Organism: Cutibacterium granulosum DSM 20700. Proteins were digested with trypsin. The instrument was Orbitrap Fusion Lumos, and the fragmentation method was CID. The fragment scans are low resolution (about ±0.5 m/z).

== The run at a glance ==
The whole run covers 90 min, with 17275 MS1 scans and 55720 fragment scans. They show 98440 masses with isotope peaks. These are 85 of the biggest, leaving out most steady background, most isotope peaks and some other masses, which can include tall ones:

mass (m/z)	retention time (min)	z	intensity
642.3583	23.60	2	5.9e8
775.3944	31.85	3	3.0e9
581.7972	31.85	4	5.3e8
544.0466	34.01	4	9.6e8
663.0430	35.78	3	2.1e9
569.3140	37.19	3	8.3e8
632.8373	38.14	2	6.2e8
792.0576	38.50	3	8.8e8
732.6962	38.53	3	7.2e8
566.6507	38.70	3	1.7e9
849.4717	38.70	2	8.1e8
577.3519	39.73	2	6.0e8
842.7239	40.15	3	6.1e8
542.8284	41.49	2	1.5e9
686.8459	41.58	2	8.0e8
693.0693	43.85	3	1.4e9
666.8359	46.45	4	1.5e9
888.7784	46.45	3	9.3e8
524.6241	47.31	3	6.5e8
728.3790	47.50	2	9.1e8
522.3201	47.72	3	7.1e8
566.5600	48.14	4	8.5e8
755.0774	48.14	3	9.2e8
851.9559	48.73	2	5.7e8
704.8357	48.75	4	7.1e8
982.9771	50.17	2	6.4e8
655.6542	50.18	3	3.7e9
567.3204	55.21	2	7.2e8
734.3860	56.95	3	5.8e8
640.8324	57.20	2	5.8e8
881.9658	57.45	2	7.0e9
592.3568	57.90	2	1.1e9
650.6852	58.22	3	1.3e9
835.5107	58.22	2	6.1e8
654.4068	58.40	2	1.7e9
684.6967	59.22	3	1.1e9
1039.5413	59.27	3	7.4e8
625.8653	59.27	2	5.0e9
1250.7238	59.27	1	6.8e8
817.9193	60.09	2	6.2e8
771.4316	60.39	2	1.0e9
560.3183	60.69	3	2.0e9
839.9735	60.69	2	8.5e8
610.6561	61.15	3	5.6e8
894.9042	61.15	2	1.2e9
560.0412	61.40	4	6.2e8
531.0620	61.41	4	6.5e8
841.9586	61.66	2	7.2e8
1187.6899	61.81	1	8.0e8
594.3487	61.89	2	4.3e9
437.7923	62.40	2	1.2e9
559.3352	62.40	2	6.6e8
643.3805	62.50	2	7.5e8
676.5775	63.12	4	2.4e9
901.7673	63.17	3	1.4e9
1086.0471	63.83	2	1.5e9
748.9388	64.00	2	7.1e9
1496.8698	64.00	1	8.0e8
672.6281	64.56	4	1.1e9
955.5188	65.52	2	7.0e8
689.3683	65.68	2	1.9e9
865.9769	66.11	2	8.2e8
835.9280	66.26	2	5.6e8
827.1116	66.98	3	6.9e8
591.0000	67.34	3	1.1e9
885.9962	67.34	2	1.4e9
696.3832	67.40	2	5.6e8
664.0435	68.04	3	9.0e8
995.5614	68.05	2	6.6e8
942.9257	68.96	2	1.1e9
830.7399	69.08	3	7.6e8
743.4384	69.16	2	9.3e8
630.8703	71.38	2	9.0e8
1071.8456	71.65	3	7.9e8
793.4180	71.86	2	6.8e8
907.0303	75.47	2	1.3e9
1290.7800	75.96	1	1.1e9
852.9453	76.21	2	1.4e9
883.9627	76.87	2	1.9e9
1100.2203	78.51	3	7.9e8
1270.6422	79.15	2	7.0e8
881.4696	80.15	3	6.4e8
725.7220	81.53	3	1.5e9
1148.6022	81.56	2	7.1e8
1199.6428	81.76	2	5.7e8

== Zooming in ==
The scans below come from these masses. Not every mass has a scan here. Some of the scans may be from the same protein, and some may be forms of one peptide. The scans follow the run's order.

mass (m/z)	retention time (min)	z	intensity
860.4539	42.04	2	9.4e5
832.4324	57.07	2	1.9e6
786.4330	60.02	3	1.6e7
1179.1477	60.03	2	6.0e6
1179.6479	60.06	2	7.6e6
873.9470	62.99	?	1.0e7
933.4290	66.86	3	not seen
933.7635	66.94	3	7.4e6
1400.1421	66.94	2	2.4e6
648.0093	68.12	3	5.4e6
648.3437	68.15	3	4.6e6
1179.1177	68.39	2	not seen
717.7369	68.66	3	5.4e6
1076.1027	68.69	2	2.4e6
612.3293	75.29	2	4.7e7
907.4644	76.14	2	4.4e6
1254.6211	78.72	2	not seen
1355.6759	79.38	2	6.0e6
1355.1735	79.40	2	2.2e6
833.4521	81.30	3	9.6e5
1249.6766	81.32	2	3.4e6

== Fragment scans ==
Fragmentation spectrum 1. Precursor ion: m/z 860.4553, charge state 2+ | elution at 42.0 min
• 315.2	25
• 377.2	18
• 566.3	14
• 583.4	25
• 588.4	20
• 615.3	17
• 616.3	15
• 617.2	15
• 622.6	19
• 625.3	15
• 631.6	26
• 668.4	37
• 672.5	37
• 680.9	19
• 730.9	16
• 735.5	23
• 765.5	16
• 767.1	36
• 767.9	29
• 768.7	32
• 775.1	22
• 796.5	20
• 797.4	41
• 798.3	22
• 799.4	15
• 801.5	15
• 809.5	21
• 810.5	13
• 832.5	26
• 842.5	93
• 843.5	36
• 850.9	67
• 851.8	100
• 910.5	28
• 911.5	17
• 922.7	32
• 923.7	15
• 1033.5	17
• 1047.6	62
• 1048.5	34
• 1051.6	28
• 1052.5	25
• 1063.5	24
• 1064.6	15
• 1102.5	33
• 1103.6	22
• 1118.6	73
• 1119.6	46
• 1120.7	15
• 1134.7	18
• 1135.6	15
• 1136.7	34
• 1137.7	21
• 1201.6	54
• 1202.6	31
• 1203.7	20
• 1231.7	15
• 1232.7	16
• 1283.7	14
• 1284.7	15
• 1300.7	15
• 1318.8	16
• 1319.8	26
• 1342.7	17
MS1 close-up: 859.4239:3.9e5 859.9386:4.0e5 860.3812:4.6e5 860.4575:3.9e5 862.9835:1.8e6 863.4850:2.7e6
Proposed peptide: unknown

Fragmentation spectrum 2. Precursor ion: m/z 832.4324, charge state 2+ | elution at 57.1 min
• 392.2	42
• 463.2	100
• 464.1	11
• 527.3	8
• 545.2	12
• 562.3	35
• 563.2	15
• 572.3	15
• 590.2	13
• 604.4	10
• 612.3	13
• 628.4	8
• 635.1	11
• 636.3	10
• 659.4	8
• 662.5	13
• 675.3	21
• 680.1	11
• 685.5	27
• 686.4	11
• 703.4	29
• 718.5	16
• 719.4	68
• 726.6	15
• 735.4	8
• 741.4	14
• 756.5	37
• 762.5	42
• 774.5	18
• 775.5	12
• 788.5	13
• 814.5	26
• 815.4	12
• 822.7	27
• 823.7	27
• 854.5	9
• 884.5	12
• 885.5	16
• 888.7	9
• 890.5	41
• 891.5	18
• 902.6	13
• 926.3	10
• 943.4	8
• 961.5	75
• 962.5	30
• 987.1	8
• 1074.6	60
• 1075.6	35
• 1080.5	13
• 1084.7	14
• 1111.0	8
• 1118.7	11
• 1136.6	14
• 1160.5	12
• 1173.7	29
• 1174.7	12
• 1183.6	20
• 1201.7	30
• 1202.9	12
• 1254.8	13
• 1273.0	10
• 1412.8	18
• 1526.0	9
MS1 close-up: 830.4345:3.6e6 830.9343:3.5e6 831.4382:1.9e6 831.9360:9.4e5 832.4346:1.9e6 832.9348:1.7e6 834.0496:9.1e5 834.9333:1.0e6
Proposed peptide: TFGGQVLAQSLVAGC(cam)R (99%)
Fragment annotation: y3 (392.2), y4 (463.2), y5 (562.3), y6 (675.3), y7 (762.5), y8 (890.5), y9 (961.5), y10 (1074.6), y11 (1173.7), y13++ (680.1), b6 (590.2), b7 (703.4), b8 (774.5), b9 (902.6), b12 (1201.7), b6-H2O (572.3), b7-H2O (685.5), b8-H2O (756.5), b9-H2O (884.5), b9-NH3 (885.5), b11-H2O (1084.7), b12-H2O (1183.6), b13-H2O (1254.8), precursor-H2O++ (823.7), y4 M+1 (464.1), y5 M+1 (563.2), y8 M+1 (891.5), y9 M+1 (962.5), y10 M+1 (1075.6), y11 M+1 (1174.7), b12 M+1 (1202.9)

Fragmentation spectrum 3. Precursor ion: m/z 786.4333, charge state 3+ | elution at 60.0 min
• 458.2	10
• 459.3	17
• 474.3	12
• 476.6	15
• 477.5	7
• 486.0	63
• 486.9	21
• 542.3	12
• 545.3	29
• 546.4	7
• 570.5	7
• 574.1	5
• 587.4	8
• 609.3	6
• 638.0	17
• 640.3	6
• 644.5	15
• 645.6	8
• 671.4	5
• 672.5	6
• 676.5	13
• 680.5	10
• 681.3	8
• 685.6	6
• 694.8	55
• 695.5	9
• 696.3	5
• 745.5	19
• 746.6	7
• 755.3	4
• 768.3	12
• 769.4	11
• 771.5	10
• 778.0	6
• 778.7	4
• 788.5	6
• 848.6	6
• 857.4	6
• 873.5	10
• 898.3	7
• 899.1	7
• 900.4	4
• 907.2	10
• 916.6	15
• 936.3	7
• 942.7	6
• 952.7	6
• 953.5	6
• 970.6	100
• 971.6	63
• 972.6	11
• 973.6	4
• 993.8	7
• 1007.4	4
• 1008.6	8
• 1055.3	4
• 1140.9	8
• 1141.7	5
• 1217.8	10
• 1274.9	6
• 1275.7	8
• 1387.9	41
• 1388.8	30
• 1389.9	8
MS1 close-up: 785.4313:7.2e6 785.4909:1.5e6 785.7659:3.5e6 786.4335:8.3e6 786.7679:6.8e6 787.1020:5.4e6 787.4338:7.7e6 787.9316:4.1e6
Proposed peptide: ADAISTHPVDPIGLPQTVATVVR (99%)
Fragment annotation: y4 (474.3), y5 (545.3), y6 (644.5), y7 (745.5), y8 (873.5), y9 (970.6), y9++ (486.0), y11 (1140.9), b5 (458.2), b10 (1007.4), b12 (1217.8), b12++ (609.3), b13 (1274.9), b13++ (638.0), b14 (1387.9), b14++ (694.8), b17++ (857.4), b18++ (907.2), b19++ (942.7), y9-H2O (952.7), b14-H2O++ (685.6), b17-H2O++ (848.6), y5 M+1 (546.4), y6 M+1 (645.6), y7 M+1 (746.6), y9 M+1 (971.6), y11 M+1 (1141.7), b14 M+1 (1388.8)

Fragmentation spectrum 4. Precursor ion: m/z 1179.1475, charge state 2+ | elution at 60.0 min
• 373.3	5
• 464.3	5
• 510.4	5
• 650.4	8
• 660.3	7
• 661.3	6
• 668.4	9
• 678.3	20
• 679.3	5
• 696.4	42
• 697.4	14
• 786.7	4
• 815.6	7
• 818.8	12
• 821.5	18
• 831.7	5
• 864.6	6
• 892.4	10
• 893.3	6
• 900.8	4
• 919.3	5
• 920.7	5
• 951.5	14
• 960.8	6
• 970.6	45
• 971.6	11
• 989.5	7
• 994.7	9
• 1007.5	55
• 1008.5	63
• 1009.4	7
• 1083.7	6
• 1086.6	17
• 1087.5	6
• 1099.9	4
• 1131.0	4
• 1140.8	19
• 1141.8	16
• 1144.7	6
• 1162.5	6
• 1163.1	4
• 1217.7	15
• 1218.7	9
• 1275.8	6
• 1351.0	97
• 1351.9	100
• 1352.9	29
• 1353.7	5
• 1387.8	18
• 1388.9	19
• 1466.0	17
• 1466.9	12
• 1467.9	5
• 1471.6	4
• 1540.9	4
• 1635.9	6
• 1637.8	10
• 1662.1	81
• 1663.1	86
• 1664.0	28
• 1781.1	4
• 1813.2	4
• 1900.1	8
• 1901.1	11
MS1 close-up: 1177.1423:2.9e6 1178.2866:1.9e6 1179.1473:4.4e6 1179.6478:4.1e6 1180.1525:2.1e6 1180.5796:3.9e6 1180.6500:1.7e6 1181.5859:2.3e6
The same neutral mass as scan 3, in a different charge state and at about the same time. Shared peaks include that scan's b10, b12, b14, y9 and y11.
Proposed peptide: ADAISTHPVDPIGLPQTVATVVR (90%)
Fragment annotation: y3 (373.3), y9 (970.6), y10 (1083.7), y11 (1140.8), y13 (1351.0), y14 (1466.0), y16 (1662.1), y16++ (831.7), y18 (1900.1), b7 (696.4), b9 (892.4), b10 (1007.5), b12 (1217.7), b14 (1387.8), b18 (1813.2), y17-H2O (1781.1), b7-H2O (678.3), b10-H2O (989.5), b11-H2O (1086.6), a7 (668.4), a9 (864.6), b7-H2O M+1 (679.3), b7 M+1 (697.4), b9 M+1 (893.3), y9 M+1 (971.6), b11-H2O M+1 (1087.5), y11 M+1 (1141.8), b12 M+1 (1218.7), y13 M+1 (1351.9), b14 M+1 (1388.9), y14 M+1 (1466.9), y16 M+1 (1663.1), y18 M+1 (1901.1)

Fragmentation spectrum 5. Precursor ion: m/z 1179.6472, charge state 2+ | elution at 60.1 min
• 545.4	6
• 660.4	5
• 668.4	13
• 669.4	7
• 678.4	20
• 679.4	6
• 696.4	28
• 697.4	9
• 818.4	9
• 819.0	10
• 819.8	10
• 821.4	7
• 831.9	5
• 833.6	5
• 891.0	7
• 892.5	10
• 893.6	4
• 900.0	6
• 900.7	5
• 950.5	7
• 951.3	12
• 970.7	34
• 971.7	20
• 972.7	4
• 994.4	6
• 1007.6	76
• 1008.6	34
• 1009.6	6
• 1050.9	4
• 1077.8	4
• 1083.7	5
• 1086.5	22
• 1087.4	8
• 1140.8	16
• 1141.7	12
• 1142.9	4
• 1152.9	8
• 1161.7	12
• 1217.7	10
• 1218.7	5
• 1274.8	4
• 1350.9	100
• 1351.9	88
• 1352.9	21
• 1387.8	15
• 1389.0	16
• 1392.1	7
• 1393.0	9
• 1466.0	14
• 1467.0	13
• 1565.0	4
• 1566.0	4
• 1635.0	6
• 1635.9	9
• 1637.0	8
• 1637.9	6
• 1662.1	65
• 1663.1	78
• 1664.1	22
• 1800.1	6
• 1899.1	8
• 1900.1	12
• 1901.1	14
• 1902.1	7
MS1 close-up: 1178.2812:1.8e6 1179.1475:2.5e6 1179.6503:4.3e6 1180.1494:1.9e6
Proposed peptide: ADAISTHPVDPIGLPQTVATVVR at M+1 (99%)
Fragment annotation: y5 (545.4), y9 (970.7), y10 (1083.7), y11 (1140.8), y13 (1350.9), y14 (1466.0), y15 (1565.0), y16 (1662.1), y17++ (900.0), y18 (1900.1), y19++ (994.4), y20++ (1050.9), b7 (696.4), b9 (892.5), b10 (1007.6), b12 (1217.7), b13 (1274.8), b14 (1387.8), b7-H2O (678.4), a7 (668.4), b11-H2O or y21++ (1086.5), b7 M+1 (697.4), b9 M+1 (893.6), y9 M+1 (971.7), b10 M+1 (1008.6), y11 M+1 (1141.7), b12 M+1 (1218.7), y13 M+1 (1351.9), b14 M+1 (1389.0), y14 M+1 (1467.0), y15 M+1 (1566.0), y16 M+1 (1663.1), y18 M+1 (1901.1)

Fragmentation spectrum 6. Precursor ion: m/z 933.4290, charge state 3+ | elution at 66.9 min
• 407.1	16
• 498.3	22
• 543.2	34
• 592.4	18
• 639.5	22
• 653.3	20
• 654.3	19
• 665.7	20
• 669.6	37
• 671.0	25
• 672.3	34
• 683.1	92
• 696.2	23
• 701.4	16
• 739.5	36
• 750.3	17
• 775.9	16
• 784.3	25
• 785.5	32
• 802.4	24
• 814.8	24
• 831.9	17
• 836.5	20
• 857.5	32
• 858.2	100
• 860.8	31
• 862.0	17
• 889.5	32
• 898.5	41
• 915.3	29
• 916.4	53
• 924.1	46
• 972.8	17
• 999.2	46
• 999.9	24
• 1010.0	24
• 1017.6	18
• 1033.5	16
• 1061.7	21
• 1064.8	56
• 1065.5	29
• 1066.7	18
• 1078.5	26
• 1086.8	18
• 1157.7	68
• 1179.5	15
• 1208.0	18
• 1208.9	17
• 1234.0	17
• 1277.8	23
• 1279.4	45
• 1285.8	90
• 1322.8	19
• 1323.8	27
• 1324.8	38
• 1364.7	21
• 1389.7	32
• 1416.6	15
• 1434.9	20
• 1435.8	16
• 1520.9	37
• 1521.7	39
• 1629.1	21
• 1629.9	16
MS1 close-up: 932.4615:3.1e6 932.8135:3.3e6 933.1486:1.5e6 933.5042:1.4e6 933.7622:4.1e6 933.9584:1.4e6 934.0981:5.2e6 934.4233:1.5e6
Proposed peptide: GIADQWMLYDQISPSASGSHGFSMGR (90%)
Fragment annotation: y13 (1277.8), y13++ (639.5), y14 (1364.7), y14++ (683.1), y15++ (739.5), y17++ (860.8), y19++ (999.2), y20++ (1064.8), y21++ (1157.7), y22+++ (814.8), y23++ (1279.4), b7 (802.4), b8 (915.3), b9 (1078.5), b12 (1434.9), b13 (1521.7), b6-H2O (653.3), b7-H2O (784.3), b12-H2O (1416.6), b12 M+1 (1435.8)

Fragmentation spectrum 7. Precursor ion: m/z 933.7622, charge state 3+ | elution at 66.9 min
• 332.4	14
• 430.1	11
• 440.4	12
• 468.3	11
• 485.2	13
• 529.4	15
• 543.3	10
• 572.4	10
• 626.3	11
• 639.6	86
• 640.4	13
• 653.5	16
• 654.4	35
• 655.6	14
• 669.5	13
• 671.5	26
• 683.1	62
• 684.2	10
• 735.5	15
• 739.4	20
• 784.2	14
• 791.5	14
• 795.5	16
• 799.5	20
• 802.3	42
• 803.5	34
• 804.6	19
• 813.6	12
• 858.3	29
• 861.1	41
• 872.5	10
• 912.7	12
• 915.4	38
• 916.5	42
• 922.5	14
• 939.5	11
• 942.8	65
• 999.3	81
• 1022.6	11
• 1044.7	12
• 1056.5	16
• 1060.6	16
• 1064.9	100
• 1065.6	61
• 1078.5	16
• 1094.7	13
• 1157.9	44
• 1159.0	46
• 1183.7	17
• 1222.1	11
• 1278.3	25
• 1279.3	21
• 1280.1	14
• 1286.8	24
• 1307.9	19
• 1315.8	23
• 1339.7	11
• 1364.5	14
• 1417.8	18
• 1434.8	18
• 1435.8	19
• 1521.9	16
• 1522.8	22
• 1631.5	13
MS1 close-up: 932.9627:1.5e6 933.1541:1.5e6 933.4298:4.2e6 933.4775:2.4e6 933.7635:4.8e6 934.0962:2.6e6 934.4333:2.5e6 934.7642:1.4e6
Relative to scan 6, the neutral mass is about 1.00 Da heavier. The peaks in common include that scan's b9, y13++, y14, y14++, y15++, y17++, y19++ and y21++.
Proposed peptide: GIADQWMLYDQ(deam)ISPSASGSHGFSMGR (85%)
Fragment annotation: y6 (654.4), y7 (791.5), y10 (1022.6), y13++ (639.6), y14 (1364.5), y14++ (683.1), y15++ (739.4), y17++ (861.1), y18++ (942.8), y19++ (999.3), y21++ (1157.9), y22++ (1222.1), b5 (485.2), b6 (671.5), b7 (802.3), b8 (915.4), b9 (1078.5), b12 (1435.8), b13 (1522.8), b9-H2O (1060.6), b12-H2O (1417.8), b5-NH3 or y9++ (468.3), y20++ or b20-H2O++ (1064.9), y6 M+1 (655.6)

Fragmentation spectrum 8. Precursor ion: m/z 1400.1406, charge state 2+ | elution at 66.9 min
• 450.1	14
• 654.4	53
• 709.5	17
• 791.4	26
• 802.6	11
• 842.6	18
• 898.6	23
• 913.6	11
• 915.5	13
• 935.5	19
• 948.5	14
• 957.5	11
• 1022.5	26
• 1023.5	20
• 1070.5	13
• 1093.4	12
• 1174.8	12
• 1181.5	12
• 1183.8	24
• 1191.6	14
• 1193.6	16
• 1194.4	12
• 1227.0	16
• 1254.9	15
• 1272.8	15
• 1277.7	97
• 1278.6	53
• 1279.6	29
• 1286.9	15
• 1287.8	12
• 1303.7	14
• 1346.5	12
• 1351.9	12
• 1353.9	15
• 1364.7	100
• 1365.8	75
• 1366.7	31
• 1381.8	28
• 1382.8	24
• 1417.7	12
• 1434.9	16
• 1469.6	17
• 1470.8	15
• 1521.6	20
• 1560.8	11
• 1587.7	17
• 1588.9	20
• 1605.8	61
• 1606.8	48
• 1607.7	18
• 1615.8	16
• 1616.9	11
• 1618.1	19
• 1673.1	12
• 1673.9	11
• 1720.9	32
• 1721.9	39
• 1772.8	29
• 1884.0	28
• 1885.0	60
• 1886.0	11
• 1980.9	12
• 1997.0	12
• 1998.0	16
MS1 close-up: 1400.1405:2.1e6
Proposed peptide: GIADQWMLYDQISPSASGSHGFSMGR at M+1 (99%)
Fragment annotation: y6 (654.4), y7 (791.4), y9 (935.5), y10 (1022.5), y13 (1277.7), y14 (1364.7), y16 (1605.8), y17 (1720.9), y18 (1884.0), y19 (1997.0), b8 (915.5), b10 (1193.6), y16-NH3 (1588.9), b8-NH3 (898.6), b11-H2O (1303.7), b12-NH3 (1417.7), y10 M+1 (1023.5), b10 M+1 (1194.4), y13 M+1 (1278.6), y14 M+1 (1365.8), y16 M+1 (1606.8), y17 M+1 (1721.9), y19 M+1 (1998.0)

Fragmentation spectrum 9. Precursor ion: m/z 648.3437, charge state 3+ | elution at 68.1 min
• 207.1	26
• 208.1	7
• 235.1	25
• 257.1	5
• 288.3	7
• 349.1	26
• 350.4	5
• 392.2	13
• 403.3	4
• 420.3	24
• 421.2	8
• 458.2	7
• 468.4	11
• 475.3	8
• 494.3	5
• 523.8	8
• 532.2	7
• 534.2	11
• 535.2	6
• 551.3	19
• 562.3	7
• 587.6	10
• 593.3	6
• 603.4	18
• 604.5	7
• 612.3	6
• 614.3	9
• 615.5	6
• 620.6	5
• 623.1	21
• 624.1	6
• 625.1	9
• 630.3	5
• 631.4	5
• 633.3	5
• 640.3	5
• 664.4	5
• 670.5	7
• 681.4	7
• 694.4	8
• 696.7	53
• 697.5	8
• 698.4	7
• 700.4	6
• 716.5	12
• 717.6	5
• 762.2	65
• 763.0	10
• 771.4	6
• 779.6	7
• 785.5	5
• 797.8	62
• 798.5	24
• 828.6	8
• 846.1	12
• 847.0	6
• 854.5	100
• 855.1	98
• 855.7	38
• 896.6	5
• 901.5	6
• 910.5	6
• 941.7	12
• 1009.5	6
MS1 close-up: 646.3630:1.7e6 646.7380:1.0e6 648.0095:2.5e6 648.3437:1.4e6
Proposed peptide: AYNAMFADLVTLESLRK at M+1 (90%)
Fragment annotation: y10++ (587.6), y11++ (623.1), y12++ (696.7), y13++ (762.2), y14++ (797.8), y15++ (854.5), b2 (235.1), b3 (349.1), b4 (420.3), b5 (551.3), y7-H2O (828.6), b5-NH3 (534.2), a2 (207.1), y10+++ or a4 (392.2), b4 M+1 (421.2)

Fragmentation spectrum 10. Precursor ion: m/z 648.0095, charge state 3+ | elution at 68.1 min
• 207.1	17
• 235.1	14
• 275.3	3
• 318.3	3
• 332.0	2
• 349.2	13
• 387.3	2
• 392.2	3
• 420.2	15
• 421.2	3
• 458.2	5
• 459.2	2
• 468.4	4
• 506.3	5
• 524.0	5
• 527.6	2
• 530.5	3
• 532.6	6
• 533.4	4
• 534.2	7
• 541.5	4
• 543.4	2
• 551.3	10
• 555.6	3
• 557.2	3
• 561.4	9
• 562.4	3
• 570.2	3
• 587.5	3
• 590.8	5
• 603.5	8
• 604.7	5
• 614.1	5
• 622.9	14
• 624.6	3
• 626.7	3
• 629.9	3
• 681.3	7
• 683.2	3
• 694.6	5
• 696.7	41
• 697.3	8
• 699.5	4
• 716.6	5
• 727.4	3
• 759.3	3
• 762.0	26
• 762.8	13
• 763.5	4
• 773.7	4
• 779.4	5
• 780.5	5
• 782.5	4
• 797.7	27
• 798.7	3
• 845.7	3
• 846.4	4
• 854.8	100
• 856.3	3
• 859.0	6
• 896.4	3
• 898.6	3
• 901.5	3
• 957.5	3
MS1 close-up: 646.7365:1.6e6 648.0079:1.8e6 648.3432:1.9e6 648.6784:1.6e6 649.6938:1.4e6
Proposed peptide: AYNAMFADLVTLESLRK (99%)
Fragment annotation: y10++ (587.5), y11++ (622.9), y12++ (696.7), y13++ (762.0), y14++ (797.7), y15++ (854.8), b2 (235.1), b3 (349.2), b4 (420.2), b5 (551.3), a2 (207.1), b4 M+1 (421.2)

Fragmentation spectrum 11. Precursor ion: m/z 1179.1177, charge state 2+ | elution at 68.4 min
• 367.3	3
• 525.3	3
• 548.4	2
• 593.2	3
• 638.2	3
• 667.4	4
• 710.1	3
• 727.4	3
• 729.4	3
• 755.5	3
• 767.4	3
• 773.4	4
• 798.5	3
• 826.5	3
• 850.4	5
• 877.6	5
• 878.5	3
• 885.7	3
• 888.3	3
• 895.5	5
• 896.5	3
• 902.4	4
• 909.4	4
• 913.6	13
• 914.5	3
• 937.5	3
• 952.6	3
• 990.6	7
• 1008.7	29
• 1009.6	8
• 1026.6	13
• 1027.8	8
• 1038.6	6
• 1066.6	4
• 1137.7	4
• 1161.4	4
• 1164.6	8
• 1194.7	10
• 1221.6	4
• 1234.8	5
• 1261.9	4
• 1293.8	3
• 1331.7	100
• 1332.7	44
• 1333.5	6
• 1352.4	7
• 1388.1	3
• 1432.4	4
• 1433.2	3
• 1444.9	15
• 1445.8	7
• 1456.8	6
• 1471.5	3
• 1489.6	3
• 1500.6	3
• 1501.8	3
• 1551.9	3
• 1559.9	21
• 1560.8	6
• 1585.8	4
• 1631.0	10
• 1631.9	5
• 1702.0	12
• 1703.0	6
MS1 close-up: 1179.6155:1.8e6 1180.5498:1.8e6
Proposed peptide: LALGTSIAADLPPVEMTETATQK (90%)
Fragment annotation: y5 (548.4), y8 (909.4), y9 (1038.6), y10 (1137.7), y11 (1234.8), y12 (1331.7), y13 (1444.9), y14 (1559.9), y15 (1631.0), y16 (1702.0), b8 (727.4), b9 (798.5), b10 (913.6), b11 (1026.6), b6-H2O (525.3), b10-H2O (895.5), b11-H2O (1008.7), a10 (885.7), b10 M+1 (914.5), b11-H2O M+1 (1009.6), b11 M+1 (1027.8), y12 M+1 (1332.7), y13 M+1 (1445.8), y14 M+1 (1560.8), y15 M+1 (1631.9), y16 M+1 (1703.0)

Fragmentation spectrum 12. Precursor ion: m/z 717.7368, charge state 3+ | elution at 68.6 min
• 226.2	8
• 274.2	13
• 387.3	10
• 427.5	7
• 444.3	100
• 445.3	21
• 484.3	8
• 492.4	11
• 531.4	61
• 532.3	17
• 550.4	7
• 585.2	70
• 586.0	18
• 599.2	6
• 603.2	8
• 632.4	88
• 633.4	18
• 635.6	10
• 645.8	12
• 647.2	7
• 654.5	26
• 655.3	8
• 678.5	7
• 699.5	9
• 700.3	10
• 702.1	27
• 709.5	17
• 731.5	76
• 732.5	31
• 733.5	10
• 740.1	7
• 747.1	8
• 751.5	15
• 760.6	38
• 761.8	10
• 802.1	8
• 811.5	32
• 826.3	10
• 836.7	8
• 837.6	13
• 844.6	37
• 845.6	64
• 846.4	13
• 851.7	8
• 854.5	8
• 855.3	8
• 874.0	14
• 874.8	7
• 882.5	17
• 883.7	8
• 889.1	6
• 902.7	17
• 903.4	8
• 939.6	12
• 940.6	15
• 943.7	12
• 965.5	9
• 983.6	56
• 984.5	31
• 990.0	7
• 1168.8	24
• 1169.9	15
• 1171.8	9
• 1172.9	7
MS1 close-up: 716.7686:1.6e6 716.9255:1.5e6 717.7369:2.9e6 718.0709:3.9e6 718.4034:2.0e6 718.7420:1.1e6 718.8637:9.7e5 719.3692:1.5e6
Proposed peptide: DHLLAQGFTPQVLVTSGLVR (99%)
Fragment annotation: y2 (274.2), y3 (387.3), y4 (444.3), y5 (531.4), y6 (632.4), y7 (731.5), y8 (844.6), y9 (943.7), y11 (1168.8), y11++ (585.2), y12++ (635.6), b5 (550.4), b6 (678.5), b8 (882.5), b9 (983.6), b9++ (492.4), b12++ (654.5), b14++ (760.6), b18++ (939.6), b9-H2O (965.5), b13-H2O++ (702.1), b14-H2O++ (751.5), b16-H2O++ (845.6), b17-H2O++ (874.0), y4 M+1 (445.3), y5 M+1 (532.3), y6 M+1 (633.4), y7 M+1 (732.5), b9 M+1 (984.5), y11 M+1 (1169.9)

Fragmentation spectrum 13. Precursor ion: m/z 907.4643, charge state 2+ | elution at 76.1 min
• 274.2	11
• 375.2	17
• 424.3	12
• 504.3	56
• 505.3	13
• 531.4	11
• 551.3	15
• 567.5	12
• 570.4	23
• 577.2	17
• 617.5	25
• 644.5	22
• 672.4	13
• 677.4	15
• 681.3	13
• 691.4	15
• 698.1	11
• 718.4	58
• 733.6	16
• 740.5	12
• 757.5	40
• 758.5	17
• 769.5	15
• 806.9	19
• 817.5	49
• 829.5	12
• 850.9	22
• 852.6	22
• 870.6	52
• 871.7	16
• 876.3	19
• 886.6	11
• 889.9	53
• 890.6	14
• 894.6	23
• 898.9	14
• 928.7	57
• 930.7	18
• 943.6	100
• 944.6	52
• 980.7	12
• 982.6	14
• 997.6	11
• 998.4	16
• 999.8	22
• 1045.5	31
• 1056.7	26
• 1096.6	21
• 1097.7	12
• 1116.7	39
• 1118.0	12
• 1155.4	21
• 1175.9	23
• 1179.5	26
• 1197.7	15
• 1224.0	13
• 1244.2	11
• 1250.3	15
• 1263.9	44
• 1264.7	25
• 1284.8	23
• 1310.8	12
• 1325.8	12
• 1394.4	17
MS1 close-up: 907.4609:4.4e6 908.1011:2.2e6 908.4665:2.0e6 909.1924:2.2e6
Compared with scan 10, this peptide measures about 128.09 Da lighter. Shared peaks include that scan's b5. Moved by the same mass, divided by the ion's charge: scan 10's y13++ to 698.1 (y12++ here), y14++ to 733.6 (y13++ here).
Proposed peptide: AYNAMFADLVTLESLR (99%)
Fragment annotation: y3 (375.2), y4 (504.3), y5 (617.5), y6 (718.4), y7 (817.5), y8 (930.7), y9 (1045.5), y10 (1116.7), y11 (1263.9), y12++ (698.1), y13++ (733.6), b5 (551.3), b7 (769.5), b9 (997.6), b10 (1096.6), b11 (1197.7), b12 (1310.8), b6-NH3 (681.3), y4 M+1 (505.3), b10 M+1 (1097.7), y11 M+1 (1264.7)

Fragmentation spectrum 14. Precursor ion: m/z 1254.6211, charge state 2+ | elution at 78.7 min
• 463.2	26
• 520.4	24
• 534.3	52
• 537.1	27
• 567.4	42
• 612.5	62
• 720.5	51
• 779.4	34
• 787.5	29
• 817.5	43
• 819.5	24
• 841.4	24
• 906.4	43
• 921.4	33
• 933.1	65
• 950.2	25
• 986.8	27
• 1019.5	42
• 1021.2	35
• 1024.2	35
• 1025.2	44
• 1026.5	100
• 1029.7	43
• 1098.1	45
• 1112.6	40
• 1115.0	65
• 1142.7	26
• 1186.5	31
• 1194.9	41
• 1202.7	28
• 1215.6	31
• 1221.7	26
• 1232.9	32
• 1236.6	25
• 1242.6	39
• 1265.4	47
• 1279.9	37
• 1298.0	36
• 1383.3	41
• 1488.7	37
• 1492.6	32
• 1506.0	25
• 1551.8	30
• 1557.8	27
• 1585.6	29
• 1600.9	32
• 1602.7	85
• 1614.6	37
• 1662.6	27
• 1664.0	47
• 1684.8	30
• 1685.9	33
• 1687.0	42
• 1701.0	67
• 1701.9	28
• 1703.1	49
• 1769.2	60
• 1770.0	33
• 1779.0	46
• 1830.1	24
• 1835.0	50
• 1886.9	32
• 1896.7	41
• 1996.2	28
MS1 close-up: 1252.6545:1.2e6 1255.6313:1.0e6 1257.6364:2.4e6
Proposed peptide: not identified

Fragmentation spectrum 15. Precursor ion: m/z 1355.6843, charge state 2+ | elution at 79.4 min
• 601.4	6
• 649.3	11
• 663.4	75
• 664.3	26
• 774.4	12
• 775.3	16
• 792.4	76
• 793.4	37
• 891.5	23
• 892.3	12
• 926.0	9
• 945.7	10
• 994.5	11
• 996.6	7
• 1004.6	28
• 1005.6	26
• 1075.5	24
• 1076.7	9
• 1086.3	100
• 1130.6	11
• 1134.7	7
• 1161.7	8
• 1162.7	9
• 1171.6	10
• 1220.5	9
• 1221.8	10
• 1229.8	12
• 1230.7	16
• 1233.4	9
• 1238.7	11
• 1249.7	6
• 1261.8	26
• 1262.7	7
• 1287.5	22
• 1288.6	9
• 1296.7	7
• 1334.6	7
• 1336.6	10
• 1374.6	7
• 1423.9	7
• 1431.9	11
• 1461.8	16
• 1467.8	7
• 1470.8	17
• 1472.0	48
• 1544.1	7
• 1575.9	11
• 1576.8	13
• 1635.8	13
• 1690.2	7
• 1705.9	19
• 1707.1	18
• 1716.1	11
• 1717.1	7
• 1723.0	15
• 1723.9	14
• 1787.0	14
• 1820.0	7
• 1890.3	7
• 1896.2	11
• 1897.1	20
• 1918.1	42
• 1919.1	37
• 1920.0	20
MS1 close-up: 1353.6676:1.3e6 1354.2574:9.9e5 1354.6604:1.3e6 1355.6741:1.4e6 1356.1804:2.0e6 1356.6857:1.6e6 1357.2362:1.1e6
Proposed peptide: LMLQYPQLFDAQ(deam)WALVEPEDFR (90%)
Fragment annotation: y5 (663.4), y6 (792.4), y7 (891.5), y8 (1004.6), y9 (1075.5), y10 (1261.8), y12 (1461.8), y13 (1576.8), y14 (1723.9), b5 (649.3), b9 (1134.7), b10 (1249.7), b13 (1635.8), b15 (1820.0), y6-H2O (774.4), y14-H2O (1705.9), b12-H2O (1431.9), a10 (1221.8), y5 M+1 (664.3), y6 M+1 (793.4), y9 M+1 (1076.7), y10 M+1 (1262.7), y14-H2O M+1 (1707.1)

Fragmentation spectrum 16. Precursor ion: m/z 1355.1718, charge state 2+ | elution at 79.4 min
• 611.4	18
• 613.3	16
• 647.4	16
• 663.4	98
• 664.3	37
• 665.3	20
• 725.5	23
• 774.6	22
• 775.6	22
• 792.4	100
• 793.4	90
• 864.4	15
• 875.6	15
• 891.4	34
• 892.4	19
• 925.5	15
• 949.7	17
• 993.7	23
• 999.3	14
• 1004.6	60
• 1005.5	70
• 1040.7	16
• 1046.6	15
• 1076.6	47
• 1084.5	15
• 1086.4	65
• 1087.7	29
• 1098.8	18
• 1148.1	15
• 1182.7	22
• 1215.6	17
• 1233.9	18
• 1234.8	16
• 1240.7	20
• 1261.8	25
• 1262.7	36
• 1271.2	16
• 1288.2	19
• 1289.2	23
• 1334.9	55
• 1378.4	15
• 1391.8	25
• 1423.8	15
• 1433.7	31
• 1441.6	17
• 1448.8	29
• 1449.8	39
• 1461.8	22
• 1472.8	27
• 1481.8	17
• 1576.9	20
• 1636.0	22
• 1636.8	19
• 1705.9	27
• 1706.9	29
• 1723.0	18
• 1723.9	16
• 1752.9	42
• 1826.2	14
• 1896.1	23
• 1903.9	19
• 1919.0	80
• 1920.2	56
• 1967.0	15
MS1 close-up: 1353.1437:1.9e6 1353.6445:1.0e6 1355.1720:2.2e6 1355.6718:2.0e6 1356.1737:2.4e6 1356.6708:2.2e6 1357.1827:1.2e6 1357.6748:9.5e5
Proposed peptide: LMLQYPQLFDAQWALVEPEDFR (40%)
Fragment annotation: y5 (663.4), y6 (792.4), y7 (891.4), y8 (1004.6), y10 (1261.8), y14 (1723.0), b12 (1448.8), b14 (1705.9), y5 M+1 (664.3), y7 M+1 (892.4), b14 M+1 (1706.9), y14 M+1 (1723.9)

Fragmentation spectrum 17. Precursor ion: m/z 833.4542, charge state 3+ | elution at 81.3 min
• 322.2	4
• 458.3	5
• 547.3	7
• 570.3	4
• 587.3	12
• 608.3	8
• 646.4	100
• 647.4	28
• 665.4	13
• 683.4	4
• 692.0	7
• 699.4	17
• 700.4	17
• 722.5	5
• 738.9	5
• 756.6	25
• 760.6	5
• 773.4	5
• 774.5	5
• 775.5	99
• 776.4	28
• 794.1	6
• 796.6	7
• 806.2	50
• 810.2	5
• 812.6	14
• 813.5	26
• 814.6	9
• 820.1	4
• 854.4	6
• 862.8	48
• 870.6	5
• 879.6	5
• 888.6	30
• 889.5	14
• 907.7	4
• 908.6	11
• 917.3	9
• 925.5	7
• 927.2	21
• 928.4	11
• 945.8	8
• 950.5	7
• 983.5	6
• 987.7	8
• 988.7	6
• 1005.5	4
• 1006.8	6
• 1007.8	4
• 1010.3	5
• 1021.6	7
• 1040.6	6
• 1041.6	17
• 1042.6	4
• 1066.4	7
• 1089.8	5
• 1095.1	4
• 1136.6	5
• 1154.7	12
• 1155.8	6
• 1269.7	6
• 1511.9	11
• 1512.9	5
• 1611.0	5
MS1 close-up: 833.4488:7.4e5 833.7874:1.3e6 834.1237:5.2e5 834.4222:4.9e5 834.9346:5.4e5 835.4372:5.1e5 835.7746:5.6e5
Proposed peptide: PSTTAELLDLLDLEVLEPNLFR (99%)
Fragment annotation: y2 (322.2), y5 (646.4), y6 (775.5), y7 (888.6), y8 (987.7), b5 (458.3), b6 (587.3), b8 (813.5), b10 (1041.6), b11 (1154.7), b12 (1269.7), b13++ (692.0), b14 (1511.9), b14++ (756.6), b15 (1611.0), b15++ (806.2), b16++ (862.8), b17++ (927.2), y7-H2O (870.6), b11-H2O (1136.6), y5 M+1 (647.4), y6 M+1 (776.4), b8 M+1 (814.6), y7 M+1 (889.5), y8 M+1 (988.7), b10 M+1 (1042.6), b11 M+1 (1155.8), b14 M+1 (1512.9)

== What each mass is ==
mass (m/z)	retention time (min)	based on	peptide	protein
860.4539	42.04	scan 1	not assigned	-
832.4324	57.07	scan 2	TFGGQVLAQSLVAGC(cam)R	Acyl-CoA thioesterase 2 (U1GNH2)
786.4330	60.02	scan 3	ADAISTHPVDPIGLPQTVATVVR	Transcriptional regulator (A0A9X5LUU3)
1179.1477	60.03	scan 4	ADAISTHPVDPIGLPQTVATVVR	Transcriptional regulator (A0A9X5LUU3)
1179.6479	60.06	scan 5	ADAISTHPVDPIGLPQTVATVVR at M+1	Transcriptional regulator (A0A9X5LUU3)
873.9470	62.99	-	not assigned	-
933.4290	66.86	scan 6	GIADQWMLYDQISPSASGSHGFSMGR	Acyl-CoA thioesterase 2 (U1GNH2)
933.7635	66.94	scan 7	GIADQWMLYDQ(deam)ISPSASGSHGFSMGR	Acyl-CoA thioesterase 2 (U1GNH2)
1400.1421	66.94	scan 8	GIADQWMLYDQISPSASGSHGFSMGR at M+1	Acyl-CoA thioesterase 2 (U1GNH2)
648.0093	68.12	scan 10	AYNAMFADLVTLESLRK	dnaG
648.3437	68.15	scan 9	AYNAMFADLVTLESLRK at M+1	dnaG
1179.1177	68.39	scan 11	LALGTSIAADLPPVEMTETATQK	Transcriptional regulator (A0A9X5LUU3)
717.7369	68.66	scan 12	DHLLAQGFTPQVLVTSGLVR	dnaG
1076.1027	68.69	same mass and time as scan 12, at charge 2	DHLLAQGFTPQVLVTSGLVR	dnaG
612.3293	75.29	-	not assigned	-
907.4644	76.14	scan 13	AYNAMFADLVTLESLR	dnaG
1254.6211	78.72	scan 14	not assigned	-
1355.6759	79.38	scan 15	LMLQYPQLFDAQ(deam)WALVEPEDFR	dnaG
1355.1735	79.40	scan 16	LMLQYPQLFDAQWALVEPEDFR (only a guess)	dnaG, if the peptide is right
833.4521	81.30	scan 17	PSTTAELLDLLDLEVLEPNLFR	Acyl-CoA thioesterase 2 (U1GNH2)
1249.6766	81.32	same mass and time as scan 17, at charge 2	PSTTAELLDLLDLEVLEPNLFR	Acyl-CoA thioesterase 2 (U1GNH2)

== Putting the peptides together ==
- Scans 2, 6, 7, 8 and 17: 3 peptides of Acyl-CoA thioesterase 2 (H641_01081, U1GNH2). These scans cover residues 2-23, 34-49 and 236-261 of its 295 residues.
- Scans 3, 4, 5 and 11: 2 peptides of Transcriptional regulator (L860_01770, A0A9X5LUU3). These scans cover residues 38-60 and 120-142 of its 144 residues.
- Scans 9, 10, 12, 13 and 15: 4 peptides of DNA primase (dnaG, U1GNX8). These scans cover residues 170-189, 565-586 and 675-691 of its 705 residues. Scan 16 may belong here too.